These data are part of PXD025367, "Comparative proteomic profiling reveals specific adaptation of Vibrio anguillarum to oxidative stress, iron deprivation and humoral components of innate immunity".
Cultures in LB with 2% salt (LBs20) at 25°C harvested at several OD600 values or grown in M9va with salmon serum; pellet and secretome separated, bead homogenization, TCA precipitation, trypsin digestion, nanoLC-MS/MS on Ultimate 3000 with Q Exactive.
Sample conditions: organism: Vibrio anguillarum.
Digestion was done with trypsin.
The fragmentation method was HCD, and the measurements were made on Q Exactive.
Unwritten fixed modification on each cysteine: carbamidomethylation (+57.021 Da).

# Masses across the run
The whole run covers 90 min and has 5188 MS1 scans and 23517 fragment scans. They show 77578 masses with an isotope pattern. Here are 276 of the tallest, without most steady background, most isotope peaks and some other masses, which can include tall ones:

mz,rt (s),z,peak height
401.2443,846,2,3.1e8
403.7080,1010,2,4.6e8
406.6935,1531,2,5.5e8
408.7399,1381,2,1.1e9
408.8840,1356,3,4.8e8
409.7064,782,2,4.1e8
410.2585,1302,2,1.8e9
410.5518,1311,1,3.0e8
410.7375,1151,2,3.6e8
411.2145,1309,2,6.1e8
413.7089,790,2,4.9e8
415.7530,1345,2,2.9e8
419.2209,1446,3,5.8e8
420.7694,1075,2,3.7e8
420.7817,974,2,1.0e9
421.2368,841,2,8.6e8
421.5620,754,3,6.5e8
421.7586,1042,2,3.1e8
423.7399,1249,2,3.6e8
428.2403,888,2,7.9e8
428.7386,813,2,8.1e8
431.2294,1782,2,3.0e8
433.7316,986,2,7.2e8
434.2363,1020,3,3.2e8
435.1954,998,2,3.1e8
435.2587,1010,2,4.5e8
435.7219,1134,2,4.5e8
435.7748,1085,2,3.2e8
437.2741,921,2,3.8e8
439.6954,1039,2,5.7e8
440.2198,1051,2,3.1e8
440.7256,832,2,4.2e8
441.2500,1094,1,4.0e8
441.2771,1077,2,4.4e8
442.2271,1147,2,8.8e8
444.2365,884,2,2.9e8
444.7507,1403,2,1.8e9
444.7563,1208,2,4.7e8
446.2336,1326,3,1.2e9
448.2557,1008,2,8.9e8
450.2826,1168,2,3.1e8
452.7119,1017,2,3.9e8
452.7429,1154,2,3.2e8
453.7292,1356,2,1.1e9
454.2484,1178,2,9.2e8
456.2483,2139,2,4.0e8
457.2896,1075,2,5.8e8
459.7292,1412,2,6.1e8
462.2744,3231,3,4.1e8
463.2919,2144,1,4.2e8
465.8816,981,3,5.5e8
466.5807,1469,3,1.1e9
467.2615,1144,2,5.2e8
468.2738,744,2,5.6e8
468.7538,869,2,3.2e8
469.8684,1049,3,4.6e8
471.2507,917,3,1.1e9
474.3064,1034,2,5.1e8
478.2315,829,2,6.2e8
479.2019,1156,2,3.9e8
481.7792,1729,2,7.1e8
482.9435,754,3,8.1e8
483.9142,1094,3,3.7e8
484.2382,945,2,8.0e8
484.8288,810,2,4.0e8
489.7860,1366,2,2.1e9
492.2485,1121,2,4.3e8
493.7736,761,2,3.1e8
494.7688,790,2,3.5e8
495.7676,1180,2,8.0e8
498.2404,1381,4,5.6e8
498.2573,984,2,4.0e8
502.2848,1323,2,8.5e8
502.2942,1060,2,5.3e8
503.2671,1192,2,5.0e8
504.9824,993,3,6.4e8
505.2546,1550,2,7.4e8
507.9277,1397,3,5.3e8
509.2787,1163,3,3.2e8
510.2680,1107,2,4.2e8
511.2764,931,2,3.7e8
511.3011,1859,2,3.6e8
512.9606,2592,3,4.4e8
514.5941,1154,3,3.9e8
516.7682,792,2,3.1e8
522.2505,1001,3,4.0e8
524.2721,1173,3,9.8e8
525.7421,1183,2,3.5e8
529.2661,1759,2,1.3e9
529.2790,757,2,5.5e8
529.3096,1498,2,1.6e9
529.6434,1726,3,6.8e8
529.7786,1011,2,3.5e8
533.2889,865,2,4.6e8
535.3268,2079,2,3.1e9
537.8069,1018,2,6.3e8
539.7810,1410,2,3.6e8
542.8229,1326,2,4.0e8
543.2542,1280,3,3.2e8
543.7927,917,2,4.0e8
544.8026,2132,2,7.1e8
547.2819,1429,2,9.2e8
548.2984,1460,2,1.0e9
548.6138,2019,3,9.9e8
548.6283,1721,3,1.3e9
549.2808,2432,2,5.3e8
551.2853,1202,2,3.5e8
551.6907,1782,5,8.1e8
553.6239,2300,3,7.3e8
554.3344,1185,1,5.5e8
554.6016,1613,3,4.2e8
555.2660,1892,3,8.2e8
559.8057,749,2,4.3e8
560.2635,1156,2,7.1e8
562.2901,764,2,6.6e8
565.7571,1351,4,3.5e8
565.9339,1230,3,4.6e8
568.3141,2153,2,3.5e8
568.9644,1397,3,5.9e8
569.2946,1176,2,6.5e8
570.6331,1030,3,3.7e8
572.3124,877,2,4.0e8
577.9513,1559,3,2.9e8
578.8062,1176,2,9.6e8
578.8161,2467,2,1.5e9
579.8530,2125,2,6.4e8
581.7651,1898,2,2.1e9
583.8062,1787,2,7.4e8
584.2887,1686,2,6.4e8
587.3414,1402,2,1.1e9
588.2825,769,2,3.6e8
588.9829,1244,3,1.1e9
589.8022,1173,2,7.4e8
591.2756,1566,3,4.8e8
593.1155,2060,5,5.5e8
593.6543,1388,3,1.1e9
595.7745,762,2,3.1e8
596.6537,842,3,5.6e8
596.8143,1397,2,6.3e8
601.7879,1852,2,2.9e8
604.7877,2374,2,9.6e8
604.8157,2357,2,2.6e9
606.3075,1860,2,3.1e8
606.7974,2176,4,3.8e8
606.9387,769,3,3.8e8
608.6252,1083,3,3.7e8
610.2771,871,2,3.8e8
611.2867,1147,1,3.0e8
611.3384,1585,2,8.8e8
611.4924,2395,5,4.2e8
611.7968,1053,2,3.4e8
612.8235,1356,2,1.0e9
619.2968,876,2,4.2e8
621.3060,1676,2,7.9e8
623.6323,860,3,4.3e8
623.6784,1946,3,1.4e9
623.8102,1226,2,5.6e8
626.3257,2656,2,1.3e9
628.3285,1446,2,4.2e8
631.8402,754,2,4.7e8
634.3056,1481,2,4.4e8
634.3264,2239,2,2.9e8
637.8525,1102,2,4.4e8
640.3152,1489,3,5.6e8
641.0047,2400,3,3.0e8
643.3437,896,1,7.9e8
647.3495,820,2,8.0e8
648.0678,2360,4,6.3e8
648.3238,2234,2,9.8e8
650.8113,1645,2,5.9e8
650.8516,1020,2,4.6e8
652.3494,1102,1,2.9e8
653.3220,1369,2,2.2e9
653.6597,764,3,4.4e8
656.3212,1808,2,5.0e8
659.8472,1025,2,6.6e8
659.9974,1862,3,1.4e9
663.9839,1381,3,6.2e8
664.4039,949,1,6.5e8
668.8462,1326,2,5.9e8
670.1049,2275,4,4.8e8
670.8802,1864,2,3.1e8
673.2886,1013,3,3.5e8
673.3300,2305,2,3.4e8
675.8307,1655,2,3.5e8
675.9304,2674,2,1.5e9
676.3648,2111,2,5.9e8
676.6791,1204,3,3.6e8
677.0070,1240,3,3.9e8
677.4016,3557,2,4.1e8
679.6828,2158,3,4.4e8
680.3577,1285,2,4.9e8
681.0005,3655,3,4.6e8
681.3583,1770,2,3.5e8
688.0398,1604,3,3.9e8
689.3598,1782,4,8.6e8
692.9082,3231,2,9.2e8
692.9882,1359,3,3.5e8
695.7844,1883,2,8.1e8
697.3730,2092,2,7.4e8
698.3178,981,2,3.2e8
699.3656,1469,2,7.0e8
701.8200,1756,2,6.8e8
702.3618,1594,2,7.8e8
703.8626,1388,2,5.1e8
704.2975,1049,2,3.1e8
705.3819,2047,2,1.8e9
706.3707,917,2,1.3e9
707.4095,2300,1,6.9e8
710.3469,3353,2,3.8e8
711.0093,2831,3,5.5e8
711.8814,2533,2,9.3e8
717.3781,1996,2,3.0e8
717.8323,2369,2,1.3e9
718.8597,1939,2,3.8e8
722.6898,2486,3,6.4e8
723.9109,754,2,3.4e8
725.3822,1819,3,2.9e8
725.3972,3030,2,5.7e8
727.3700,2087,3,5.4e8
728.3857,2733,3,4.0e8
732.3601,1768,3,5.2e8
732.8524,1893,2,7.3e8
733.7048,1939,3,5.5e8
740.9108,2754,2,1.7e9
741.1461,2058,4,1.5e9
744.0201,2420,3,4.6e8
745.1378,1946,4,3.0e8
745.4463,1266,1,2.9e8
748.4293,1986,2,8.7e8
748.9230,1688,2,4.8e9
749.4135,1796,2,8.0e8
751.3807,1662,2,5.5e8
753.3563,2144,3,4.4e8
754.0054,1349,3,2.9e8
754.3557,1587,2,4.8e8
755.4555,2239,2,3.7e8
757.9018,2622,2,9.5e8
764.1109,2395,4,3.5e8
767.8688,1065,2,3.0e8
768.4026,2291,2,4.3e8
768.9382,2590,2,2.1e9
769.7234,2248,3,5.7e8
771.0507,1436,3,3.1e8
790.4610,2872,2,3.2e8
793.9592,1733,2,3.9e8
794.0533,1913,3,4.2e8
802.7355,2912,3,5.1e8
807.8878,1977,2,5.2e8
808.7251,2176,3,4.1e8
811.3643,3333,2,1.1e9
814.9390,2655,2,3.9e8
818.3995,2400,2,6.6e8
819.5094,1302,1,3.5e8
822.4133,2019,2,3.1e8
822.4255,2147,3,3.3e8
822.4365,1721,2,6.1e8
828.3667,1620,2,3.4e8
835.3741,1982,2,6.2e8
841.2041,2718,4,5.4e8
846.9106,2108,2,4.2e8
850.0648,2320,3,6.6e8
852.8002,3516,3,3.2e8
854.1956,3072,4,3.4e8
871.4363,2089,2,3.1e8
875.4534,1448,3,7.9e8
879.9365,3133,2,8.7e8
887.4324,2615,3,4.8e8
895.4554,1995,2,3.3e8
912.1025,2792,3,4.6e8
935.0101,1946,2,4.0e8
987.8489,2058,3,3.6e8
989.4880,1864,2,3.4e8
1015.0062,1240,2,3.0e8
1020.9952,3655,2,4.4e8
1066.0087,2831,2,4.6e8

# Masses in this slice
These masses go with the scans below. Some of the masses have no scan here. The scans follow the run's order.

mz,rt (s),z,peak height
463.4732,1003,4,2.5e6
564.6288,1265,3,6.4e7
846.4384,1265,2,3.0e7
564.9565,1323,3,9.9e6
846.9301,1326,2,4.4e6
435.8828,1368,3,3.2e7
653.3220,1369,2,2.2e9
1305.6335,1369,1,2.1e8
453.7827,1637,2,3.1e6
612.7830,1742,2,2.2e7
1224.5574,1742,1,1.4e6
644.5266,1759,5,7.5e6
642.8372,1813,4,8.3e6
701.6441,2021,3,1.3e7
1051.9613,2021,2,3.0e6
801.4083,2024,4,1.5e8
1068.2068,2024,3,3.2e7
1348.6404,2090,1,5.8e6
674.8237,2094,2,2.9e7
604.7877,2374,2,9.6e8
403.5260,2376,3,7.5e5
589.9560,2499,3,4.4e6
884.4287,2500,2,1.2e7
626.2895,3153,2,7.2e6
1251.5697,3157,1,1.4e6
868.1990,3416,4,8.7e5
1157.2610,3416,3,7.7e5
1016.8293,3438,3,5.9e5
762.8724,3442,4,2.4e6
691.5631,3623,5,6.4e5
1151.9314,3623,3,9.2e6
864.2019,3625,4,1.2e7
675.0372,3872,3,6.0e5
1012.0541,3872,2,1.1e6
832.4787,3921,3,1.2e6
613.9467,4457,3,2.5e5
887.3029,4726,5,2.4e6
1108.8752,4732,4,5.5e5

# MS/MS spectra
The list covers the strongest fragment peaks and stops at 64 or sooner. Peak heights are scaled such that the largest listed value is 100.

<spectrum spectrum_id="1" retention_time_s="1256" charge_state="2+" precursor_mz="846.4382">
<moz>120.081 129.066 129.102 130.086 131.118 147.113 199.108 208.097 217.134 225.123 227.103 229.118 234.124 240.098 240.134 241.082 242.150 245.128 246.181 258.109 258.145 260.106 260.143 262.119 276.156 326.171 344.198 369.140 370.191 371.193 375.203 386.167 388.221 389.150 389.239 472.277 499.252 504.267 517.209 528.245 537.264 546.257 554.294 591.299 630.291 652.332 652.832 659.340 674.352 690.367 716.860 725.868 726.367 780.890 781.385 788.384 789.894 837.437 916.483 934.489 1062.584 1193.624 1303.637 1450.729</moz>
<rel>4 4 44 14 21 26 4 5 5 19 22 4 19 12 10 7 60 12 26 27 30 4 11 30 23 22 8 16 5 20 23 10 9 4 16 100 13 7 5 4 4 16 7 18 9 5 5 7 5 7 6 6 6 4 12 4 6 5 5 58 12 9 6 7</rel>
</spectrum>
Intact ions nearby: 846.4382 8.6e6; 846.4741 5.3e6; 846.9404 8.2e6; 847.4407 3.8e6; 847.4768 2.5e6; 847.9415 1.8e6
Matched peaks:
- 147.113: y1 +K
- 276.156: y2 +E
- 389.239: y3 +I
- 504.267: y4 +D
- 591.299: y5 +S
- 690.367: y6 +V
- 837.437: y7 +F
- 934.489: y8 +P
- 1062.584: y9 +K
- 1193.624: y10 +M
- 1450.729: y12 +EQ
- 725.868: y12++
- 789.894: y13++ +Q
- 242.150: b2 +IQ
- 371.193: b3 +E
- 499.252: b4 +Q
- 630.291: b5 +M
- 1303.637: b11
- 129.102: y1-H2O
- 130.086: y1-NH3
- 258.145: y2-H2O
- 916.483: y8-H2O
- 652.832: y11-NH3++
- 716.860: y12-H2O++
- 780.890: y13-H2O++
- 781.385: y13-NH3++
- 225.123: b2-NH3
- 217.134: internal PF-CO
- 229.118: internal DI
- 240.098: internal QE-H2O
- 245.128: internal PF
- 258.109: internal QE
- 260.106: internal QM
- 260.143: internal MK
- 344.198: internal PFV
- 386.167: internal QEQ
- 389.150: internal EQM
- 517.209: internal QEQM
- 546.257: internal PFVSD
- 659.340: internal PFVSDI
- 120.081: F immonium
- 726.367: y12++ iso1
Top candidate: IQEQMKPFVSDIEK 99%

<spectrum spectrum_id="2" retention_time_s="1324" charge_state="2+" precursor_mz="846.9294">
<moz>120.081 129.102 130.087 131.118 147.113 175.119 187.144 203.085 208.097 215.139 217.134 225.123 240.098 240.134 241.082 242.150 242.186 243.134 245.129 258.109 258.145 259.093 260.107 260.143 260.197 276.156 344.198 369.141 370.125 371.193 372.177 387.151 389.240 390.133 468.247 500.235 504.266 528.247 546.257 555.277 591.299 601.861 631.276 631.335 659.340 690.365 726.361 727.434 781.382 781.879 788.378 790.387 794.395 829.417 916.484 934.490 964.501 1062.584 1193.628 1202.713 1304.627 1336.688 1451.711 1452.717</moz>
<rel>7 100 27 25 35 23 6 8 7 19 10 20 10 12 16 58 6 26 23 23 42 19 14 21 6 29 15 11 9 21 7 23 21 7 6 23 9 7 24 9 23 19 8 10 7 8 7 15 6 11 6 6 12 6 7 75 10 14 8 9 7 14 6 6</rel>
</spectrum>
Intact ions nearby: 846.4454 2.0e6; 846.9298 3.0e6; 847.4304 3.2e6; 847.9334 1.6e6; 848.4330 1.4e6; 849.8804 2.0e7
Against scan 1, the neutral mass is about 0.98 Da heavier. The peaks in common include that scan's y2, y3, y4, y5, y6, y8, y9 and y10. Shifted by that mass, divided by the ion's charge: that scan's b4 to 500.235, b5 to 631.276, b11 to 1304.627, y12 to 1451.711, y12++ to 726.361.
Matched peaks:
- 147.113: y1 +K
- 276.156: y2 +E
- 389.240: y3 +I
- 504.266: y4 +D
- 591.299: y5 +S
- 690.365: y6 +V
- 934.490: y8 +PF
- 1062.584: y9 +K
- 1193.628: y10 +M
- 1451.711: y12 +EQ[+0.9840]
- 726.361: y12++
- 790.387: y13++ +Q
- 242.150: b2 +IQ
- 371.193: b3 +E
- 500.235: b4 +Q[+0.9840]
- 631.276: b5 +M
- 1304.627: b11
- 129.102: y1-H2O
- 130.087: y1-NH3
- 258.145: y2-H2O
- 916.484: y8-H2O
- 781.382: y13-H2O++
- 781.879: y13-NH3++
- 225.123: b2-NH3
- 215.139: internal IE-CO
- 217.134: internal PF-CO
- 240.098: internal QE-H2O
- 241.082: internal EQ[+0.9840]-H2O
- 243.134: internal IE
- 245.129: internal PF
- 258.109: internal QE
- 259.093: internal EQ[+0.9840]
- 260.143: internal MK
- 344.198: internal PFV
- 369.141: internal QEQ[+0.9840]-H2O
- 387.151: internal QEQ[+0.9840]
- 390.133: internal EQ[+0.9840]M
- 546.257: internal PFVSD
- 659.340: internal PFVSDI
- 120.081: F immonium
- 1452.717: y12 iso1
Top candidate: IQEQ[+0.9840]MKPFVSDIEK 98%

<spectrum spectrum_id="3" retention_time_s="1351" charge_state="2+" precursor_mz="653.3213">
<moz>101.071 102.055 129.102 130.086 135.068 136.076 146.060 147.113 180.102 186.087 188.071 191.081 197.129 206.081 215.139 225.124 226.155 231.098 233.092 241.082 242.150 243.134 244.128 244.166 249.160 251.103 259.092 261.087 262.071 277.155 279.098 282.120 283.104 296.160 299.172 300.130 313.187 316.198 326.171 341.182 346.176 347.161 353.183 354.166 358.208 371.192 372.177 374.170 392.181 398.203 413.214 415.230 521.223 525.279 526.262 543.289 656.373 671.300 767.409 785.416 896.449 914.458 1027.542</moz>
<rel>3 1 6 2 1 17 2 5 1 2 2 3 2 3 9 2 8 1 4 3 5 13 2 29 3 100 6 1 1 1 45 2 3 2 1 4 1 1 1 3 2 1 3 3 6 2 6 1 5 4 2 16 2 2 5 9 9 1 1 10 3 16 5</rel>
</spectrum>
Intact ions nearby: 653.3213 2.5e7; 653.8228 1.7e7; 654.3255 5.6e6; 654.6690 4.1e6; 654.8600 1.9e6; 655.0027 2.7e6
Matched peaks:
- 147.113: y1 +K
- 244.166: y2 +P
- 358.208: y3 +N
- 415.230: y4 +G
- 543.289: y5 +Q
- 656.373: y6 +L
- 785.416: y7 +E
- 914.458: y8 +E
- 1027.542: y9 +I
- 279.098: b2 +DY
- 392.181: b3 +I
- 521.223: b4 +E
- 129.102: y1-H2O
- 130.086: y1-NH3
- 226.155: y2-H2O
- 341.182: y3-NH3
- 398.203: y4-NH3
- 526.262: y5-NH3
- 767.409: y7-H2O
- 896.449: y8-H2O
- 261.087: b2-H2O
- 374.170: b3-H2O
- 251.103: a2
- 186.087: internal QG
- 215.139: internal IE-CO
- 225.124: internal IE-H2O
- 231.098: internal EE-CO
- 241.082: internal EE-H2O
- 242.150: internal LQ
- 243.134: internal IE
- 249.160: internal YI-CO
- 259.092: internal EE
- 277.155: internal YI
- 299.172: internal LQG
- 300.130: internal QGN
- 353.183: internal ELQ-H2O
- 354.166: internal IEE-H2O
- 371.192: internal ELQ
- 372.177: internal IEE
- 413.214: internal LQGN
- 101.071: Q immonium
- 102.055: E immonium
- 136.076: Y immonium
Top candidate: DYIEELQGNPK 99%

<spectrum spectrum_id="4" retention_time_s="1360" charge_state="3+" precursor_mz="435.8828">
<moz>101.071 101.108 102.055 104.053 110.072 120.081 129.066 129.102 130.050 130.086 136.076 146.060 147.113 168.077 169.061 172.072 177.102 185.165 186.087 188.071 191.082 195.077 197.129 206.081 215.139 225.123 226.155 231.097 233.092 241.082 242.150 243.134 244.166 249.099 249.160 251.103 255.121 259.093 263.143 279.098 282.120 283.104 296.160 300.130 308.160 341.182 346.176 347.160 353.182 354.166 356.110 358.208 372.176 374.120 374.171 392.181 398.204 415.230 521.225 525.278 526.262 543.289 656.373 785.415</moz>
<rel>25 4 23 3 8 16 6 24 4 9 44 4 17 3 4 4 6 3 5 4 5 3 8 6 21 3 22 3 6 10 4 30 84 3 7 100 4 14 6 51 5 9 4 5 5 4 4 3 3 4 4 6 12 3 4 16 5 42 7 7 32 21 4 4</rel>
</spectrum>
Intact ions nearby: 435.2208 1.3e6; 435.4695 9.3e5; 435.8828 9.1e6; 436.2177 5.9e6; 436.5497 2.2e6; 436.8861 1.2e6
Same neutral mass as scan 3, in a different charge state and at about the same time. Recurring here: scan 3's b4, y1, y2, y3, y4, y5, y6 and y7.
Matched peaks:
- 147.113: y1 +K
- 244.166: y2 +P
- 358.208: y3 +N
- 415.230: y4 +G
- 543.289: y5 +Q
- 656.373: y6 +L
- 785.415: y7 +E
- 279.098: b2 +DY
- 392.181: b3 +I
- 521.225: b4 +E
- 129.102: y1-H2O
- 130.086: y1-NH3
- 226.155: y2-H2O
- 341.182: y3-NH3
- 398.204: y4-NH3
- 526.262: y5-NH3
- 374.171: b3-H2O
- 251.103: a2
- 172.072: internal GN
- 186.087: internal QG
- 215.139: internal IE-CO
- 225.123: internal IE-H2O
- 231.097: internal EE-CO
- 241.082: internal EE-H2O
- 242.150: internal LQ
- 243.134: internal IE
- 259.093: internal EE
- 300.130: internal QGN
- 354.166: internal IEE-H2O
- 372.176: internal IEE
- 101.071: Q immonium
- 101.108: K immonium
- 102.055: E immonium
- 136.076: Y immonium
Top candidate: DYIEELQGNPK 99%

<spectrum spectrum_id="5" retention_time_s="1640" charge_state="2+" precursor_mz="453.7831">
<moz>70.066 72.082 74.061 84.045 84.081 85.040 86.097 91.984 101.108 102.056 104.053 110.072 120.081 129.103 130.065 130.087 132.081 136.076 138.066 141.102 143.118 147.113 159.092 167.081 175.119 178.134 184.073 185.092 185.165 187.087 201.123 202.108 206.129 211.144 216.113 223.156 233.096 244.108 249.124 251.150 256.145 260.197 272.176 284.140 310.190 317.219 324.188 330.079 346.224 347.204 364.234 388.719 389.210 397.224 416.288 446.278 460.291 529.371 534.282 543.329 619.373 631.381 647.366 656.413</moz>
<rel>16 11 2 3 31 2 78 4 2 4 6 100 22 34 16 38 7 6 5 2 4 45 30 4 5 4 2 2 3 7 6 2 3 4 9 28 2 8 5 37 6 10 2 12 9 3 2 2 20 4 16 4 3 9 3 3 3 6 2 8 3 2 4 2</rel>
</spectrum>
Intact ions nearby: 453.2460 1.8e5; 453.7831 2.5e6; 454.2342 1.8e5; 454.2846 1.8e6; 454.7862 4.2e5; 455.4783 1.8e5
Matched peaks:
- 147.113: y1 +K
- 260.197: y2 +L
- 446.278: y3 +W
- 543.329: y4 +P
- 656.413: y5 +L
- 251.150: b2 +HL
- 364.234: b3 +L
- 647.366: b5 +PW
- 324.188: b5++
- 129.103: y1-H2O
- 130.087: y1-NH3
- 346.224: b3-H2O
- 223.156: a2
- 619.373: a5
- 211.144: internal LP
- 256.145: internal PW-CO
- 284.140: internal PW
- 397.224: internal LPW
- 70.066: P immonium
- 84.081: K-NH3 immonium
- 86.097: L/I immonium
- 101.108: K immonium
- 110.072: H immonium
- 159.092: W immonium
Top candidate: HLLPWLK 95%

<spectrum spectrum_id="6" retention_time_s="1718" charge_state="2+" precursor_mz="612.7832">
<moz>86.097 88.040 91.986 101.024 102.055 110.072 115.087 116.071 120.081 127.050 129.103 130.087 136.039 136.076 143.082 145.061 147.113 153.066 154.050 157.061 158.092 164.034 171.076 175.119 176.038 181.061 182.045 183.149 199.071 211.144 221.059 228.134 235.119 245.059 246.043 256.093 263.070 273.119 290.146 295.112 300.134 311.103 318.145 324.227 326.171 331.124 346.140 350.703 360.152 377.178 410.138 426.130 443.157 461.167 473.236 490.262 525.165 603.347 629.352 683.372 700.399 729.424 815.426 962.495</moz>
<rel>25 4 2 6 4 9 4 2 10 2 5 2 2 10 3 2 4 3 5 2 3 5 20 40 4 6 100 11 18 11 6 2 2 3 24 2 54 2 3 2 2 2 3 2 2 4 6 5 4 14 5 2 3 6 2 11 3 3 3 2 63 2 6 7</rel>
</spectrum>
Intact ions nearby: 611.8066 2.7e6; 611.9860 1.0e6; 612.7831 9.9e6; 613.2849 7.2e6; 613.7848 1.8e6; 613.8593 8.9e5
Matched peaks:
- 175.119: y1 +R
- 290.146: y2 +D
- 377.178: y3 +S
- 490.262: y4 +I
- 603.347: y5 +I
- 700.399: y6 +P
- 350.703: y6++
- 815.426: y7 +D
- 962.495: y8 +F
- 263.070: b2 +DM[+15.9949]
- 410.138: b3 +F
- 525.165: b4 +D
- 158.092: y1-NH3
- 273.119: y2-NH3
- 360.152: y3-NH3
- 473.236: y4-NH3
- 683.372: y6-NH3
- 199.071: b2-CH4SO
- 245.059: b2-H2O
- 346.140: b3-CH4SO
- 461.167: b4-CH4SO
- 88.040: a1
- 183.149: internal PI-CO
- 211.144: internal PI
- 295.112: internal M[+15.9949]F
- 324.227: internal PII
- 326.171: internal DPI
- 86.097: L/I immonium
- 120.081: F immonium
Top candidate: DM[+15.9949]FDPIISDR 99%

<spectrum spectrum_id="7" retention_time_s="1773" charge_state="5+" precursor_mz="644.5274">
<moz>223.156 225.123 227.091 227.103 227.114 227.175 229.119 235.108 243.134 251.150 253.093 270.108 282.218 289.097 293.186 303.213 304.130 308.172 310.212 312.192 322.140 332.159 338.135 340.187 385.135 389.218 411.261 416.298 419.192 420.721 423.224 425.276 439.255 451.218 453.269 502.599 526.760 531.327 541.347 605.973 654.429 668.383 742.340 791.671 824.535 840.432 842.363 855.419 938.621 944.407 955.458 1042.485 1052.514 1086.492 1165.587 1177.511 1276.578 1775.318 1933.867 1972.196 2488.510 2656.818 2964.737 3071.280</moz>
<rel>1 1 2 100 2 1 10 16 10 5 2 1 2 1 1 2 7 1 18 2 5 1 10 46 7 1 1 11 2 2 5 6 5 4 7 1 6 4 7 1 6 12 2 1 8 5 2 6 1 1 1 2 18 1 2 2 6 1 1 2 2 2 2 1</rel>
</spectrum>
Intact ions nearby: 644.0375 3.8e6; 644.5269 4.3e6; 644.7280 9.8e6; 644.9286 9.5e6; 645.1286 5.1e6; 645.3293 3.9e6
Matched peaks:
- 303.213: y2 +KR
- 416.298: y3 +L
- 531.327: y4 +D
- 668.383: y5 +H
- 840.432: y7 +GD
- 420.721: y7++
- 955.458: y8 +D
- 1052.514: y9 +P
- 526.760: y9++
- 1165.587: y10 +L
- 235.108: b2 +YA
- 322.140: b3 +S
- 1177.511: b10
- 1276.578: b11 +V
- 304.130: b3-H2O
- 270.108: internal PDG
- 308.172: internal HGI
- 310.212: internal IVP
- 340.187: internal PEI
- 385.135: internal PDGD
- 439.255: internal PIVE
- 453.269: internal PEIL
Top candidate: YASICQM[+15.9949]HGIVPIVEPEILPDGDHDLKR 90%

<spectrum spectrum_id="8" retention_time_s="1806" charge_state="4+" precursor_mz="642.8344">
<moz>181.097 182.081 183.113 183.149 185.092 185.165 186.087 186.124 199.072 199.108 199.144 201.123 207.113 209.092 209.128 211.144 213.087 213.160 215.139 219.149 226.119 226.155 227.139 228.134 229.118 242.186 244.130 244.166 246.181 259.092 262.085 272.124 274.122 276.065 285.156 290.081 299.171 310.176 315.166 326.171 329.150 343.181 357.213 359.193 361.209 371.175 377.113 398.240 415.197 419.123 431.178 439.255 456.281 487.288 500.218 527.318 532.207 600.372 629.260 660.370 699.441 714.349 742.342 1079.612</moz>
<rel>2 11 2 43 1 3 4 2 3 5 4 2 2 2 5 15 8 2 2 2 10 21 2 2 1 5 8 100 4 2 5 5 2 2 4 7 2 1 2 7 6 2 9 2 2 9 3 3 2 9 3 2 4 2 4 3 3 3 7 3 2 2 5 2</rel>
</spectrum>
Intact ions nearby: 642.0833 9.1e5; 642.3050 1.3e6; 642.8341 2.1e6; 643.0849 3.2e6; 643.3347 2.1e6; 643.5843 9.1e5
Matched peaks:
- 244.166: y2 +PK
- 359.193: y3 +D
- 487.288: y4 +K
- 600.372: y5 +I
- 699.441: y6 +V
- 211.144: b2 +PL
- 371.175: b3 +C
- 500.218: b4 +E
- 629.260: b5 +E
- 742.342: b6 +I
- 226.155: y2-H2O
- 227.139: y2-NH3
- 183.149: a2
- 343.181: a3
- 714.349: a6
- 185.092: internal PD-CO
- 185.165: internal VI-CO
- 186.087: internal NA
- 201.123: internal DI-CO
- 213.087: internal PD
- 213.160: internal VI
- 215.139: internal IT
- 228.134: internal LN
- 229.118: internal DI
- 242.186: internal IK
- 244.130: internal DK
- 259.092: internal EE
- 262.085: internal TC
- 274.122: internal LC
- 276.065: internal CD
- 285.156: internal NAV
- 290.081: internal CE
- 299.171: internal LNA
- 326.171: internal PDI
- 357.213: internal IKD
- 377.113: internal TCD
- 398.240: internal LNAV
- 419.123: internal CEE
- 439.255: internal PDIL
- 456.281: internal VIKD
- 532.207: internal LCEE
Top candidate: PLCEEITCDKPDILNAVIKDPK 90%

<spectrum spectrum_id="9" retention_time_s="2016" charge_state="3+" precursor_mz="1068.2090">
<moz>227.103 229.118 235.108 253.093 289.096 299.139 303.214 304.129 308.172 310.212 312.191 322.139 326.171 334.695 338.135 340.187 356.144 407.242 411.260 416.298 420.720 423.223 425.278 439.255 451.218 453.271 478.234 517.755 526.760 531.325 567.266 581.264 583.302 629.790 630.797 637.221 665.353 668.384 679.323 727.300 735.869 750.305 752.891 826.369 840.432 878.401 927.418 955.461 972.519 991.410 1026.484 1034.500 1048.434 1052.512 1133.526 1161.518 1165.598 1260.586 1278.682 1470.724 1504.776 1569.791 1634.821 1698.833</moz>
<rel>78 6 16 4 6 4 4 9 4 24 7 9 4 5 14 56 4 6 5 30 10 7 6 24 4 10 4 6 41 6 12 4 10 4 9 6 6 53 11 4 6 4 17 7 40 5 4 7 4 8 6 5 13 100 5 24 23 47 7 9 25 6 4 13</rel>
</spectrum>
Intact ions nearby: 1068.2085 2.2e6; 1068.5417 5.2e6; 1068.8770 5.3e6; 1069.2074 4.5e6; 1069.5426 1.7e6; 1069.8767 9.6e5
Against scan 7, this peptide measures about 16.00 Da lighter. Recurring here: that scan's y4, y5, y7, y7++, y8, y9, y9++ and y10. Shifted by that mass: scan 7's b10 to 1161.518, b11 to 1260.586.
Matched peaks:
- 303.214: y2 +KR
- 416.298: y3 +L
- 531.325: y4 +D
- 668.384: y5 +H
- 334.695: y5++
- 840.432: y7 +GD
- 420.720: y7++
- 955.461: y8 +D
- 478.234: y8++
- 1052.512: y9 +P
- 526.760: y9++
- 1165.598: y10 +L
- 583.302: y10++
- 1278.682: y11 +I
- 1504.776: y13 +PE
- 752.891: y13++
- 235.108: b2 +YA
- 322.139: b3 +S
- 991.410: b8
- 1048.434: b9 +G
- 1161.518: b10 +I
- 581.264: b10++
- 1260.586: b11 +V
- 630.797: b11++
- 679.323: b12++ +P
- 1470.724: b13 +I
- 735.869: b13++
- 1569.791: b14 +V
- 1698.833: b15 +E
- 1034.500: y9-H2O
- 517.755: y9-H2O++
- 304.129: b3-H2O
- 1133.526: a10
- 227.103: internal EP
- 229.118: internal VE
- 253.093: internal DH
- 289.096: internal CQ
- 308.172: internal HGI
- 310.212: internal IVP
- 326.171: internal VEP
- 338.135: internal EPE-H2O
- 340.187: internal PEI
- 356.144: internal EPE
- 407.242: internal HGIV
- 439.255: internal PIVE
- 453.271: internal PEIL
- 637.221: internal PDGDHD
- 665.353: internal PIVEPE
Top candidate: YASICQMHGIVPIVEPEILPDGDHDLKR 99%

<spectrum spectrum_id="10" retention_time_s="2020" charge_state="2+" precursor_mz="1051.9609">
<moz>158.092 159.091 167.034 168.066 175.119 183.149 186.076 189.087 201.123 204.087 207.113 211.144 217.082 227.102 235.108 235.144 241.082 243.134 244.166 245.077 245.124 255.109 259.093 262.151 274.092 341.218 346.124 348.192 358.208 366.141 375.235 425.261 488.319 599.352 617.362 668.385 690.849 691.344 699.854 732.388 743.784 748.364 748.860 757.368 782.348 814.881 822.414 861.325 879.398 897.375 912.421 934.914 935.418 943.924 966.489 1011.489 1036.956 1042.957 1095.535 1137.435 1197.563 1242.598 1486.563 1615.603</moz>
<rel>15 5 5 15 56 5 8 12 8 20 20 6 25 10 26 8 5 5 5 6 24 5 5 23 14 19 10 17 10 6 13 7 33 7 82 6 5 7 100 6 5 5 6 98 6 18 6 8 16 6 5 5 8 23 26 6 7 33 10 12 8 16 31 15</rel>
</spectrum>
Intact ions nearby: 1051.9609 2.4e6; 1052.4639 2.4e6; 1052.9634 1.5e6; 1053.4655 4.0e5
Matched peaks:
- 175.119: y1 +R
- 262.151: y2 +S
- 375.235: y3 +I
- 488.319: y4 +I
- 617.362: y5 +E
- 732.388: y6 +D
- 966.489: y8 +SF
- 1095.535: y9 +E
- 1242.598: y10 +F
- 699.854: y11++ +R
- 757.368: y12++ +D
- 814.881: y13++ +D
- 879.398: y14++ +E
- 943.924: y15++ +E
- 217.082: b2 +SE
- 346.124: b3 +E
- 861.325: b7
- 1137.435: b9 +FE
- 1486.563: b12 +SFD
- 743.784: b12++
- 1615.603: b13 +E
- 158.092: y1-NH3
- 245.124: y2-NH3
- 358.208: y3-NH3
- 599.352: y5-H2O
- 690.849: y11-H2O++
- 691.344: y11-NH3++
- 748.364: y12-H2O++
- 748.860: y12-NH3++
- 934.914: y15-H2O++
- 935.418: y15-NH3++
- 189.087: a2
- 1042.957: parent-H2O++
- 201.123: internal IS
- 207.113: internal SF-CO
- 235.108: internal SF
- 241.082: internal EE-H2O
- 243.134: internal EI
- 245.077: internal ED
- 259.093: internal EE
Top candidate: SEEEDDRFESFDEIISR 99%

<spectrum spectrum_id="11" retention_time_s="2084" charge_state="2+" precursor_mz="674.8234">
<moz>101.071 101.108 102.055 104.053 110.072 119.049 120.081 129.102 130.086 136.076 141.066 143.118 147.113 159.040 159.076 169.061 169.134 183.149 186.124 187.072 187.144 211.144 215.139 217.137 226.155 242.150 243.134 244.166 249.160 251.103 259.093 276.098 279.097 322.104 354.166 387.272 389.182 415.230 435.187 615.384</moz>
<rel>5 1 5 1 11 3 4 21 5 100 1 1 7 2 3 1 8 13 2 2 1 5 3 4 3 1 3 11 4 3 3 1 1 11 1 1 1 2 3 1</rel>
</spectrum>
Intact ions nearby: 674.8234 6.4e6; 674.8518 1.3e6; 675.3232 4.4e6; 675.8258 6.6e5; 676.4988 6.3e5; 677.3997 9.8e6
Against scan 3, the neutral mass is about 43.00 Da heavier. The peaks in common include scan 3's y1, y2 and y4. Shifted by that mass: scan 3's b2 to 322.104, b3 to 435.187.
Matched peaks:
- 147.113: y1 +K
- 244.166: y2 +P
- 415.230: y4 +GN
- 159.040: b1 +[+43.0058]-D
- 322.104: b2 +Y
- 435.187: b3 +I
- 129.102: y1-H2O
- 130.086: y1-NH3
- 226.155: y2-H2O
- 215.139: internal IE-CO
- 242.150: internal LQ
- 243.134: internal IE
- 259.093: internal EE
- 101.071: Q immonium
- 101.108: K immonium
- 102.055: E immonium
- 136.076: Y immonium
Top candidate: [+43.0058]-DYIEELQGNPK 90%

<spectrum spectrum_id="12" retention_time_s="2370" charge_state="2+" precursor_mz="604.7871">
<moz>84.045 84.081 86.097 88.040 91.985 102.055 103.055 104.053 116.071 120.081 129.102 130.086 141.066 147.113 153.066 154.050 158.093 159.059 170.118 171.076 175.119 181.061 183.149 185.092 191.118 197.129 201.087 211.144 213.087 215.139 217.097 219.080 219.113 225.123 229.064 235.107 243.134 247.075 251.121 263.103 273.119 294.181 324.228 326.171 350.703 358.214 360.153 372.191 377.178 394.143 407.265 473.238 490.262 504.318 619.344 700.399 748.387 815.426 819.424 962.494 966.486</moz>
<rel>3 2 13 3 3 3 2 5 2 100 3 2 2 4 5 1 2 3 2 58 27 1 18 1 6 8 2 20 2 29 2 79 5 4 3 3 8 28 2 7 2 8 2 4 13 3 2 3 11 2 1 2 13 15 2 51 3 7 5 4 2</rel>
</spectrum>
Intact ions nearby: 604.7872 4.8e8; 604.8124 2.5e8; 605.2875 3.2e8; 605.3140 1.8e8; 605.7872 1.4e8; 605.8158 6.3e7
Relative to scan 6, the neutral mass is about 15.99 Da lighter. Recurring here: scan 6's y1, y3, y4, y6, y6++, y7 and y8. Moved by the same mass: that scan's b2 to 247.075, b3 to 394.143.
Matched peaks:
- 175.119: y1 +R
- 377.178: y3 +SD
- 490.262: y4 +I
- 700.399: y6 +PI
- 350.703: y6++
- 815.426: y7 +D
- 962.494: y8 +F
- 247.075: b2 +DM
- 394.143: b3 +F
- 158.093: y1-NH3
- 273.119: y2-NH3
- 360.153: y3-NH3
- 473.238: y4-NH3
- 229.064: b2-H2O
- 88.040: a1
- 219.080: a2
- 183.149: internal PI-CO
- 185.092: internal DP-CO
- 211.144: internal PI
- 213.087: internal DP
- 235.107: internal FD-CO
- 263.103: internal FD
- 324.228: internal PII
- 326.171: internal DPI
- 86.097: L/I immonium
- 104.053: M immonium
- 120.081: F immonium
Top candidate: DMFDPIISDR 99%
Likely co-fragmented peptide: ELFAEDPLFK, 2+, precursor 604.82. Ions: y1 147.113, b2 243.134, y2 294.181, y3 407.265, y4 504.318, y5 619.344, y6 748.387, y7 819.424

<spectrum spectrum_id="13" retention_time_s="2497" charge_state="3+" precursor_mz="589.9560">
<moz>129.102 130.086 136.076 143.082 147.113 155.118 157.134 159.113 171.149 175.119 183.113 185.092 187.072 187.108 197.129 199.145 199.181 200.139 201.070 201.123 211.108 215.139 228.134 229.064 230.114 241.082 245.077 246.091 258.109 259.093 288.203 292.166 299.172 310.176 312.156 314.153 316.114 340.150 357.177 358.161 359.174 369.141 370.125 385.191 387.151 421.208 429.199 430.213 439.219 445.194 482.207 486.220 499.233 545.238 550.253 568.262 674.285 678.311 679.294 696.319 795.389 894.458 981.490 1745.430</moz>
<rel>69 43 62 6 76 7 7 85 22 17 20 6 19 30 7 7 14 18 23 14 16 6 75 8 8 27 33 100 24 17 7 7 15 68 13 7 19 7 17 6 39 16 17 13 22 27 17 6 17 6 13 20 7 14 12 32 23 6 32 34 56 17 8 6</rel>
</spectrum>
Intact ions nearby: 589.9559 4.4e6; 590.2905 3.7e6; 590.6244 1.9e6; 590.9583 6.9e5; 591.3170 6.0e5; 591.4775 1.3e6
Matched peaks:
- 147.113: y1 +K
- 310.176: y2 +Y
- 439.219: y3 +E
- 568.262: y4 +E
- 696.319: y5 +Q
- 795.389: y6 +V
- 894.458: y7 +V
- 981.490: y8 +S
- 246.091: b2 +MN
- 359.174: b3 +L
- 430.213: b4 +A
- 545.238: b5 +D
- 674.285: b6 +E
- 129.102: y1-H2O
- 130.086: y1-NH3
- 292.166: y2-H2O
- 421.208: y3-H2O
- 211.108: y3-H2O++
- 550.253: y4-H2O
- 678.311: y5-H2O
- 679.294: y5-NH3
- 340.150: y5-NH3++
- 229.064: b2-NH3
- 159.113: internal SV-CO
- 171.149: internal VV-CO
- 183.113: internal IS-H2O
- 187.072: internal AD
- 187.108: internal SV
- 199.145: internal VV
- 200.139: internal NL-CO
- 201.123: internal IS
- 228.134: internal NL
- 230.114: internal QE-CO
- 241.082: internal EE-H2O
- 245.077: internal DE
- 258.109: internal QE
- 259.093: internal EE
- 299.172: internal NLA
- 316.114: internal ADE
- 357.177: internal VQE
- 358.161: internal DEI
- 369.141: internal QEE-H2O
- 387.151: internal QEE
- 429.199: internal LADE
- 445.194: internal DEIS
- 486.220: internal VQEE
- 136.076: Y immonium
Top candidate: MNLADEISVVQEEYK 99%

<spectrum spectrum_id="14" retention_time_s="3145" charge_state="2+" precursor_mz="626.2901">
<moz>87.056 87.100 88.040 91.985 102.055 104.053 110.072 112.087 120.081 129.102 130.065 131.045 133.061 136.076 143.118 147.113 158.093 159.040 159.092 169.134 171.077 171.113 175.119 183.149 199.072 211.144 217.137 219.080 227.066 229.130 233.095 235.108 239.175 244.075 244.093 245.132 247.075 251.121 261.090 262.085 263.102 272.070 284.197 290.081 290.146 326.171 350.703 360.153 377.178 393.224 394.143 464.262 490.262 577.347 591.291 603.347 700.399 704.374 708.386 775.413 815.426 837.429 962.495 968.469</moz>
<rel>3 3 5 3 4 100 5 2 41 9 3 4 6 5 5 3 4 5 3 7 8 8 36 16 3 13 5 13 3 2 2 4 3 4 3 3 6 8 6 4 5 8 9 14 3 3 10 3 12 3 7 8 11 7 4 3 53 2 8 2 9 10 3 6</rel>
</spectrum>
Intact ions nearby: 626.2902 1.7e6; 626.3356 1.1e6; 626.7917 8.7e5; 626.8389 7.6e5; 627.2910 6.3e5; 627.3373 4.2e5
Relative to scan 12, this peptide measures about 43.01 Da heavier. Shared peaks include that scan's y1, y3, y4, y6, y6++, y7 and y8. Moved by the same mass: that scan's b2 to 290.081.
Matched peaks:
- 175.119: y1 +R
- 290.146: y2 +D
- 377.178: y3 +S
- 490.262: y4 +I
- 603.347: y5 +I
- 700.399: y6 +P
- 350.703: y6++
- 815.426: y7 +D
- 962.495: y8 +F
- 159.040: b1 +[+43.0058]-D
- 290.081: b2 +M
- 158.093: y1-NH3
- 360.153: y3-NH3
- 272.070: b2-H2O
- 131.045: a1
- 262.085: a2
- 183.149: internal PI-CO
- 211.144: internal PI
- 235.108: internal FD-CO
- 263.102: internal FD
- 326.171: internal DPI
- 394.143: internal MFD
- 88.040: D immonium
- 104.053: M immonium
- 112.087: R-NH3 immonium
- 120.081: F immonium
Top candidate: [+43.0058]-DMFDPIISDR 85%

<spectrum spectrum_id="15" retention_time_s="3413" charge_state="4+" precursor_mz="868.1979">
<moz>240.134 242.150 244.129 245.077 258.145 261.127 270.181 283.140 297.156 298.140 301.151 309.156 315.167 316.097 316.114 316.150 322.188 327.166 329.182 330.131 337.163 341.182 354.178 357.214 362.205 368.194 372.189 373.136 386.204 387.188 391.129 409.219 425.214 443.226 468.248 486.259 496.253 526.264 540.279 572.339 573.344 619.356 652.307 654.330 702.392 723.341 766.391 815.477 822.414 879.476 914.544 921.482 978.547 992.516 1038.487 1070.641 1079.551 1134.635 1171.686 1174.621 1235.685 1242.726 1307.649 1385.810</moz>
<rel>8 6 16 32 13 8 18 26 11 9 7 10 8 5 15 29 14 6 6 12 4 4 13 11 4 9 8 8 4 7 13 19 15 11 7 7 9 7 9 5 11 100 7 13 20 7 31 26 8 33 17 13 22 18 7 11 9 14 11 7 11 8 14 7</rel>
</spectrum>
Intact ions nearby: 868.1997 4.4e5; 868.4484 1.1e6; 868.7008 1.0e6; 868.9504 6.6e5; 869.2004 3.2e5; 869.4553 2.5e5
Matched peaks:
- 322.188: y2 +FR
- 409.219: y3 +S
- 619.356: y5 +PL
- 766.391: y6 +M[+15.9949]
- 879.476: y7 +L
- 978.547: y8 +V
- 1134.635: y10 +GV
- 1235.685: y11 +T
- 270.181: b3 +VAV
- 357.214: b4 +S
- 486.259: b5 +E
- 921.482: b9
- 992.516: b10 +A
- 1079.551: b11 +S
- 540.279: b11++
- 1307.649: b13 +LD
- 654.330: b13++
- 702.392: y6-CH4SO
- 815.477: y7-CH4SO
- 914.544: y8-CH4SO
- 1070.641: y10-CH4SO
- 1171.686: y11-CH4SO
- 1242.726: y12-CH4SO
- 468.248: b5-H2O
- 1174.621: b12-H2O
- 240.134: internal AVS-H2O
- 244.129: internal ATA
- 245.077: internal DE
- 258.145: internal AVS
- 261.127: internal LM[+15.9949]
- 298.140: internal VSE-H2O
- 301.151: internal AGAT
- 315.167: internal ATAA
- 316.114: internal DEA
- 316.150: internal VSE
- 329.182: internal ATGV
- 330.131: internal DVD
- 337.163: internal AHQ
- 373.136: internal DEAG
- 387.188: internal AVSE
Top candidate: VAVSEVAHQASLDVDEAGATAAAATGVVLM[+15.9949]PLSFR 90%

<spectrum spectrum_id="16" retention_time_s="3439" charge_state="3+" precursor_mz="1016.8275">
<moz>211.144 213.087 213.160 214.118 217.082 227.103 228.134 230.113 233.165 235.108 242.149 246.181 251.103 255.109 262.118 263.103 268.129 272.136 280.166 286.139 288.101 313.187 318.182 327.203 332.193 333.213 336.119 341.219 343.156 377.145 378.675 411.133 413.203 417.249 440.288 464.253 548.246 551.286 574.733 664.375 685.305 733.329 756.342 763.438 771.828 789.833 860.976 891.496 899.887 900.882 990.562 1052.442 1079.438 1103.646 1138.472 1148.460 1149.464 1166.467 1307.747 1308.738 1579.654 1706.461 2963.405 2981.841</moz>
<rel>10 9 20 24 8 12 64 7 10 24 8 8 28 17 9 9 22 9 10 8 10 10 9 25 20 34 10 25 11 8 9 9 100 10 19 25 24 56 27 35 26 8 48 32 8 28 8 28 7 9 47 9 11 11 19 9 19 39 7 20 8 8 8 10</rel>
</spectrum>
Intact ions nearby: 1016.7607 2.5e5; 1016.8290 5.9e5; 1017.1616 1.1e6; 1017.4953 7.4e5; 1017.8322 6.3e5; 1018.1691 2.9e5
Matched peaks:
- 246.181: y2 +VK
- 333.213: y3 +S
- 464.253: y4 +M
- 551.286: y5 +S
- 664.375: y6 +I
- 763.438: y7 +V
- 891.496: y8 +Q
- 990.562: y9 +V
- 1103.646: y10 +I
- 1307.747: y12 +GF
- 272.136: b2 +DR
- 548.246: b4 +FE
- 685.305: b5 +H
- 343.156: b5++
- 756.342: b6 +A
- 378.675: b6++
- 1079.438: b8 +CY
- 1166.467: b9 +S
- 789.833: b13++
- 255.109: b2-NH3
- 1148.460: b9-H2O
- 574.733: b9-H2O++
- 1138.472: a9
- 213.160: internal IV
- 228.134: internal VQ
- 251.103: internal YS
- 268.129: internal SPT-H2O
- 286.139: internal SPT
- 318.182: internal GFI
- 327.203: internal VQV
- 336.119: internal DYG
- 341.219: internal IVQ
- 411.133: internal CYS
- 413.203: internal PTVD
- 417.249: internal GFIV
- 440.288: internal IVQV
Top candidate: DRFEHACYSPTVDYGFIVQVISMSVK 99%

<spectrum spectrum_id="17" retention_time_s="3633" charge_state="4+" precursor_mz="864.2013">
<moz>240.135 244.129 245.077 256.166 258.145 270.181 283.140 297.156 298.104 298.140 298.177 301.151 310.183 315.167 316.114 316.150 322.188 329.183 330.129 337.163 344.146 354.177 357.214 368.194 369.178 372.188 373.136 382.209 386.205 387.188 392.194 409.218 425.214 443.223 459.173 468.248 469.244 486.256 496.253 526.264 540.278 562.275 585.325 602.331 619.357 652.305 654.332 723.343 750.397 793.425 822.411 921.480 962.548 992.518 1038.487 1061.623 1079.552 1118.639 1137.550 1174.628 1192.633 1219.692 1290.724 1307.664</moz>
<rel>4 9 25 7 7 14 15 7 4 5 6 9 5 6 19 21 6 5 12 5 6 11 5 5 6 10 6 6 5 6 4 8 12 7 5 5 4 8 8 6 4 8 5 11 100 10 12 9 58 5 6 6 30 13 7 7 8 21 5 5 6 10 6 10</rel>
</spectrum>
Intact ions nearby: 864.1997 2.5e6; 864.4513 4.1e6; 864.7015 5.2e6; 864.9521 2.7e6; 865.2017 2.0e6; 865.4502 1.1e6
Against scan 15, the neutral mass is about 15.99 Da lighter. Shared peaks include scan 15's b10, b11, b11++, b13, b13++, y2, y3 and y5. Shifted by that mass: scan 15's y6 to 750.397, y8 to 962.548, y10 to 1118.639, y11 to 1219.692.
Matched peaks:
- 322.188: y2 +FR
- 409.218: y3 +S
- 619.357: y5 +PL
- 310.183: y5++
- 750.397: y6 +M
- 962.548: y8 +VL
- 1061.623: y9 +V
- 1118.639: y10 +G
- 1219.692: y11 +T
- 1290.724: y12 +A
- 270.181: b3 +VAV
- 357.214: b4 +S
- 486.256: b5 +E
- 585.325: b6 +V
- 793.425: b8 +AH
- 921.480: b9 +Q
- 992.518: b10 +A
- 1079.552: b11 +S
- 540.278: b11++
- 1192.633: b12 +L
- 1307.664: b13 +D
- 654.332: b13++
- 392.194: y3-NH3
- 602.331: y5-NH3
- 468.248: b5-H2O
- 1174.628: b12-H2O
- 240.135: internal AVS-H2O
- 244.129: internal ATA
- 245.077: internal DE
- 256.166: internal GVV
- 258.145: internal AVS
- 298.104: internal DEA-H2O
- 298.140: internal VSE-H2O
- 298.177: internal PLS
- 301.151: internal AGAT
- 315.167: internal ATAA
- 316.114: internal DEA
- 316.150: internal VSE
- 329.183: internal ATGV
- 330.129: internal DVD
- 337.163: internal AHQ
- 344.146: internal VDE
- 373.136: internal DEAG
- 387.188: internal AVSE
- 459.173: internal DVDE
Top candidate: VAVSEVAHQASLDVDEAGATAAAATGVVLMPLSFR 99%

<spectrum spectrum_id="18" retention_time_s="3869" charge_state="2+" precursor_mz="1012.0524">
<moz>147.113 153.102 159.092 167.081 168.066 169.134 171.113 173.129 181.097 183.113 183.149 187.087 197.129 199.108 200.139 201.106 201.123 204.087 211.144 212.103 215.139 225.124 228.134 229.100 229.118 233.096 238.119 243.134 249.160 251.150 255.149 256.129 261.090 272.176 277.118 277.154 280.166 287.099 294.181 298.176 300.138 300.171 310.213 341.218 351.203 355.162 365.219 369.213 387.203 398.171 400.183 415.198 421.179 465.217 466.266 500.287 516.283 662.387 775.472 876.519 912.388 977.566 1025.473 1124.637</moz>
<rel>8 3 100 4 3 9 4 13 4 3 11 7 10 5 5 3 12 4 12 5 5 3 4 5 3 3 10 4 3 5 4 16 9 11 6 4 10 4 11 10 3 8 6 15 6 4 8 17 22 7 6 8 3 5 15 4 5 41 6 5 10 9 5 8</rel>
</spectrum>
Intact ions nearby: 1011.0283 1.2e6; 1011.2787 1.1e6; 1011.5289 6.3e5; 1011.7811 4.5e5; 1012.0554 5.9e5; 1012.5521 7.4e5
Matched peaks:
- 147.113: y1 +K
- 294.181: y2 +F
- 365.219: y3 +A
- 466.266: y4 +T
- 662.387: y6 +PV
- 775.472: y7 +L
- 876.519: y8 +T
- 977.566: y9 +T
- 1124.637: y10 +F
- 201.123: b2 +SL
- 387.203: b3 +W
- 500.287: b4 +L
- 277.154: y2-NH3
- 183.113: b2-H2O
- 173.129: a2
- 169.134: internal PV-CO
- 183.149: internal LP-CO
- 197.129: internal PV
- 200.139: internal NL-CO
- 211.144: internal LP
- 215.139: internal TL
- 228.134: internal NL
- 229.118: internal LD
- 272.176: internal LW-CO
- 280.166: internal PVT-H2O
- 287.099: internal DGN
- 298.176: internal PVT
- 300.171: internal LW
- 310.213: internal LPV
- 369.213: internal PVTA
- 400.183: internal LDGN
- 415.198: internal WLD
- 516.283: internal PVTAF
- 159.092: W immonium
Top candidate: SLWLDGNLFTTLPVTAFK 99%

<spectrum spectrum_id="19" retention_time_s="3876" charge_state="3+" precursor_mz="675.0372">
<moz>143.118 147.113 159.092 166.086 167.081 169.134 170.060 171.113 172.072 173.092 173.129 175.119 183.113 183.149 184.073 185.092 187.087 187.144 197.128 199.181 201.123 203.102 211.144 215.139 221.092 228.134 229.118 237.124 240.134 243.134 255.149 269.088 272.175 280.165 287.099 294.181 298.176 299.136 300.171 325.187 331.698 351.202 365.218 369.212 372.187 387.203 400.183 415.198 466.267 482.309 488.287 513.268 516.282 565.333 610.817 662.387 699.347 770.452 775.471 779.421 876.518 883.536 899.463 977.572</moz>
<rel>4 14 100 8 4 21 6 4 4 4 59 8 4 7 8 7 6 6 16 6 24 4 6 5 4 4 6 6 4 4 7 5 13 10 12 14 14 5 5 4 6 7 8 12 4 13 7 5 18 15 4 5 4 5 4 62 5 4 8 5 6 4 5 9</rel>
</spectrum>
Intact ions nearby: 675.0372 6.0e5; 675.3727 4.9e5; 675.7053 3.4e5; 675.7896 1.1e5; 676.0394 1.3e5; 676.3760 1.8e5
The same neutral mass as scan 18, in a different charge state and at about the same time. Recurring here: that scan's y1, y2, y3, y4, y6, y7, y8 and y9.
Matched peaks:
- 147.113: y1 +K
- 294.181: y2 +F
- 365.218: y3 +A
- 183.113: y3++
- 466.267: y4 +T
- 565.333: y5 +V
- 662.387: y6 +P
- 331.698: y6++
- 775.471: y7 +L
- 876.518: y8 +T
- 977.572: y9 +T
- 201.123: b2 +SL
- 387.203: b3 +W
- 899.463: b8
- 173.129: a2
- 169.134: internal PV-CO
- 172.072: internal GN
- 173.092: internal TA
- 183.149: internal LP-CO
- 185.092: internal TT-H2O
- 187.144: internal TL-CO
- 197.128: internal PV
- 203.102: internal TT
- 211.144: internal LP
- 215.139: internal TL
- 228.134: internal NL
- 229.118: internal LD
- 272.175: internal LW-CO
- 280.165: internal PVT-H2O
- 287.099: internal DGN
- 298.176: internal PVT
- 300.171: internal LW
- 369.212: internal PVTA
- 400.183: internal LDGN
- 415.198: internal WLD
- 516.282: internal PVTAF
- 159.092: W immonium
Top candidate: SLWLDGNLFTTLPVTAFK 99%

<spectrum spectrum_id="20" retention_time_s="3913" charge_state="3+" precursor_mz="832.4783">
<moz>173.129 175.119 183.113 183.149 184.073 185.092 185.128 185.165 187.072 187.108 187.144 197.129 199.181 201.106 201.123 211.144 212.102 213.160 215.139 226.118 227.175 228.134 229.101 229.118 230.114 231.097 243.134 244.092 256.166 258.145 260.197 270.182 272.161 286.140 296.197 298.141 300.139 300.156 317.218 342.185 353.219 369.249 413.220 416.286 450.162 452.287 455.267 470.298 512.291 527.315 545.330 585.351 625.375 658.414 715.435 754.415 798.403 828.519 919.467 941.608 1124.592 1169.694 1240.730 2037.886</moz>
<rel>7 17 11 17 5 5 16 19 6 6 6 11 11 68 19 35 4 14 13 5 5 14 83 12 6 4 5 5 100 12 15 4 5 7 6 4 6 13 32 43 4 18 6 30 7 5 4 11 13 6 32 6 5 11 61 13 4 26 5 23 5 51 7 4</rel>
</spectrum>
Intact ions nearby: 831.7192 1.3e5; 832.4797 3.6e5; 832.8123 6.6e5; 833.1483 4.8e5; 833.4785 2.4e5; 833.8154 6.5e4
Matched peaks:
- 260.197: y2 +LK
- 317.218: y3 +G
- 416.286: y4 +V
- 545.330: y5 +E
- 658.414: y6 +I
- 715.435: y7 +G
- 828.519: y8 +L
- 941.608: y9 +L
- 1169.694: y11 +PM
- 585.351: y11++
- 1240.730: y12 +A
- 256.166: b3 +GVV
- 369.249: b4 +L
- 470.298: b5 +T
- 527.315: y5-H2O
- 452.287: b5-H2O
- 1124.592: b12-H2O
- 173.129: internal TV-CO
- 183.113: internal TV-H2O
- 185.128: internal AI
- 185.165: internal VL-CO
- 187.144: internal LT-CO
- 197.129: internal LT-H2O
- 199.181: internal LL-CO
- 201.106: internal PM-CO
- 201.123: internal TV
- 212.102: internal TQ-H2O
- 213.160: internal VL
- 215.139: internal LT
- 227.175: internal LL
- 229.101: internal PM
- 229.118: internal EV
- 230.114: internal TQ
- 243.134: internal IE
- 244.092: internal QD
- 270.182: internal VGL
- 272.161: internal TVA
- 286.140: internal EVG
- 300.139: internal APM
- 300.156: internal GIE
- 342.185: internal PML
- 353.219: internal AIAP
- 413.220: internal IAPM
- 455.267: internal PMLL
- 512.291: internal PMLLG
- 625.375: internal PMLLGI
Top candidate: GVVLTQDGTTVAIAPMLLGIEVGLK 99%

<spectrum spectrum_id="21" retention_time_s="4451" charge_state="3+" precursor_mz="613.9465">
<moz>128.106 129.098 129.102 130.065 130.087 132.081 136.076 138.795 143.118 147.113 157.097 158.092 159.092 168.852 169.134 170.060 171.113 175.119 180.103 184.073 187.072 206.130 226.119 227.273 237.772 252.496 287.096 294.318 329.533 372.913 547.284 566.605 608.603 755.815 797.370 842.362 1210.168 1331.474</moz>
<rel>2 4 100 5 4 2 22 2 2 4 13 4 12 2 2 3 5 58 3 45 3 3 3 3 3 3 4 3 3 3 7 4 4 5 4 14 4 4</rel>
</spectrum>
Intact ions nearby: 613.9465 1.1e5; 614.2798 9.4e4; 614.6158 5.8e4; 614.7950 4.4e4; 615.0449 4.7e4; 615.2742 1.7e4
Matched peaks: -
Top candidate: no reliable match

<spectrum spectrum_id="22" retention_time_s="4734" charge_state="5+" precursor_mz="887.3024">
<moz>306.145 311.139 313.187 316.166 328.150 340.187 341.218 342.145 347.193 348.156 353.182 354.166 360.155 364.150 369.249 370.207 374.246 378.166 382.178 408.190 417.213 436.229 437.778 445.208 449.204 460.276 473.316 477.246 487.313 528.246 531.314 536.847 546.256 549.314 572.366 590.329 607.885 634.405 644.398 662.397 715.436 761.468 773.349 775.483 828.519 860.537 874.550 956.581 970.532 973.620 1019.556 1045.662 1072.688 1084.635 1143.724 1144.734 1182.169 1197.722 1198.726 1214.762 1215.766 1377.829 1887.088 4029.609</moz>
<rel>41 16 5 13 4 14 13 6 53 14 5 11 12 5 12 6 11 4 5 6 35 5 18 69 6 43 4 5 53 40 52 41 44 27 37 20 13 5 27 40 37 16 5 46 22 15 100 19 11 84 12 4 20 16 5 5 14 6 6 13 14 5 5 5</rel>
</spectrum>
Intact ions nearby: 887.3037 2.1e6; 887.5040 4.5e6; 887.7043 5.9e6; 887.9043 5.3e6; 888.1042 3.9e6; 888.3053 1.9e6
Matched peaks:
- 347.193: y3 +AEK
- 460.276: y4 +L
- 531.314: y5 +A
- 644.398: y6 +L
- 715.436: y7 +A
- 828.519: y8 +L
- 956.581: y9 +Q
- 1084.635: y10 +Q
- 1197.722: y11 +L
- 1887.088: y17
- 1182.169: y21++
- 549.314: b5
- 662.397: b6 +L
- 775.483: b7 +I
- 874.550: b8 +V
- 437.778: b8++
- 973.620: b9 +V
- 487.313: b9++
- 1072.688: b10 +V
- 536.847: b10++
- 1143.724: b11 +A
- 572.366: b11++
- 1214.762: b12 +A
- 607.885: b12++
- 1377.829: b13 +Y
- 634.405: a6
- 306.145: internal AAY
- 311.139: internal YF
- 313.187: internal QLA
- 316.166: internal FPA
- 328.150: internal TPE
- 340.187: internal PEI
- 341.218: internal NLI
- 348.156: internal AEF
- 360.155: internal EFT-H2O
- 369.249: internal VVVA
- 370.207: internal LQQ
- 378.166: internal EFT
- 382.178: internal AYF
- 408.190: internal YFP
- 436.229: internal LAHN
- 445.208: internal FPAE
- 449.204: internal AEFT
- 477.246: internal PEIH
- 546.256: internal PAEFT
- 590.329: internal PEIHL
- 1144.734: b11 iso1
- 1198.726: y11 iso1
- 1215.766: b12 iso1
Top candidate: ILAHNLIVVVAAYFPAEFTPEIHLSVDKFLQQLALALAEK 99%

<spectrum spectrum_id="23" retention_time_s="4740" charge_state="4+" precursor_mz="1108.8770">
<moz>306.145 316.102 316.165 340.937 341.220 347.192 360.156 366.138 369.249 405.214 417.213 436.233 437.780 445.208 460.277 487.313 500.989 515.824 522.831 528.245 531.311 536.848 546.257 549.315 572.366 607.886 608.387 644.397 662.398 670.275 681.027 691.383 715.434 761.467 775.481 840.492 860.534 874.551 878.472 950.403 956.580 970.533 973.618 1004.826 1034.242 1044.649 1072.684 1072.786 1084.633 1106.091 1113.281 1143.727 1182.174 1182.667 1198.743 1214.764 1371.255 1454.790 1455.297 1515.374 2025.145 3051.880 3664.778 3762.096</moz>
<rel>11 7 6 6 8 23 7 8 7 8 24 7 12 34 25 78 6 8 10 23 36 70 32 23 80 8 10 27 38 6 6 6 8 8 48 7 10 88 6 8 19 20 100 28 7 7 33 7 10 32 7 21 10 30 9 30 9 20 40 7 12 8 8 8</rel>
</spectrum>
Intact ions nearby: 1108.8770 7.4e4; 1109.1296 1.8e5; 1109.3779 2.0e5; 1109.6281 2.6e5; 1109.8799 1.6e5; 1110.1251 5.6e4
Same neutral mass as scan 22, at another charge and at about the same time. The peaks in common include that scan's y3, y4, y5, y6, y7, y9, y10 and y21++.
Matched peaks:
- 347.192: y3 +AEK
- 460.277: y4 +L
- 531.311: y5 +A
- 644.397: y6 +L
- 715.434: y7 +A
- 956.580: y9 +QL
- 1084.633: y10 +Q
- 1182.174: y21++
- 1454.790: y26++
- 549.315: b5
- 662.398: b6 +L
- 775.481: b7 +I
- 874.551: b8 +V
- 437.780: b8++
- 973.618: b9 +V
- 487.313: b9++
- 1072.684: b10 +V
- 536.848: b10++
- 1143.727: b11 +A
- 572.366: b11++
- 1214.764: b12 +A
- 607.886: b12++
- 306.145: internal AAY
- 316.165: internal FPA
- 341.220: internal NLI
- 369.249: internal VVVA
- 405.214: internal VAAY
- 436.233: internal LAHN
- 445.208: internal FPAE
- 546.257: internal PAEFT
- 608.387: b12++ iso1
- 1455.297: y26++ iso1
Top candidate: ILAHNLIVVVAAYFPAEFTPEIHLSVDKFLQQLALALAEK 90%

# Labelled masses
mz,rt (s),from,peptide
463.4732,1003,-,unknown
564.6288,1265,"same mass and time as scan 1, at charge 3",IQEQMKPFVSDIEK
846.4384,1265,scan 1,IQEQMKPFVSDIEK
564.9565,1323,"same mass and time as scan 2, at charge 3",IQEQ[+0.9840]MKPFVSDIEK
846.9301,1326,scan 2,IQEQ[+0.9840]MKPFVSDIEK
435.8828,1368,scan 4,DYIEELQGNPK
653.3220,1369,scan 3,DYIEELQGNPK
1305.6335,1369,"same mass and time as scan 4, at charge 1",DYIEELQGNPK
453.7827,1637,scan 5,HLLPWLK
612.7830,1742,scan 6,DM[+15.9949]FDPIISDR
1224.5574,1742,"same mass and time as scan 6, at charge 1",DM[+15.9949]FDPIISDR
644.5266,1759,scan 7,YASICQM[+15.9949]HGIVPIVEPEILPDGDHDLKR
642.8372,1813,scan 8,PLCEEITCDKPDILNAVIKDPK
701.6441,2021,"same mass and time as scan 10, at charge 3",SEEEDDRFESFDEIISR
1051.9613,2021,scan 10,SEEEDDRFESFDEIISR
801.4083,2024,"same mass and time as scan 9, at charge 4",YASICQMHGIVPIVEPEILPDGDHDLKR
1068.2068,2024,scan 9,YASICQMHGIVPIVEPEILPDGDHDLKR
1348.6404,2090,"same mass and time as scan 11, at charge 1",[+43.0058]-DYIEELQGNPK
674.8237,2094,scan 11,[+43.0058]-DYIEELQGNPK
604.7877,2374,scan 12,DMFDPIISDR
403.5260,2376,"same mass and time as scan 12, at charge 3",DMFDPIISDR
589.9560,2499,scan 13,MNLADEISVVQEEYK
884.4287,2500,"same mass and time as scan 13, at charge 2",MNLADEISVVQEEYK
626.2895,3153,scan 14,[+43.0058]-DMFDPIISDR
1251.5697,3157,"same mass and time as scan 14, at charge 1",[+43.0058]-DMFDPIISDR
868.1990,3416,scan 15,VAVSEVAHQASLDVDEAGATAAAATGVVLM[+15.9949]PLSFR
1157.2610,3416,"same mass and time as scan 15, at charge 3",VAVSEVAHQASLDVDEAGATAAAATGVVLM[+15.9949]PLSFR
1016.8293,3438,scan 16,DRFEHACYSPTVDYGFIVQVISMSVK
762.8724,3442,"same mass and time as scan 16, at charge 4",DRFEHACYSPTVDYGFIVQVISMSVK
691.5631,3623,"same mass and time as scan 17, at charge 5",VAVSEVAHQASLDVDEAGATAAAATGVVLMPLSFR
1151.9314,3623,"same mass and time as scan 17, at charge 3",VAVSEVAHQASLDVDEAGATAAAATGVVLMPLSFR
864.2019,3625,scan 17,VAVSEVAHQASLDVDEAGATAAAATGVVLMPLSFR
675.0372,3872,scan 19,SLWLDGNLFTTLPVTAFK
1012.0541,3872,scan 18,SLWLDGNLFTTLPVTAFK
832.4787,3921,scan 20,GVVLTQDGTTVAIAPMLLGIEVGLK
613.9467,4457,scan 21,unknown
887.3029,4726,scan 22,ILAHNLIVVVAAYFPAEFTPEIHLSVDKFLQQLALALAEK
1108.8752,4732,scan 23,ILAHNLIVVVAAYFPAEFTPEIHLSVDKFLQQLALALAEK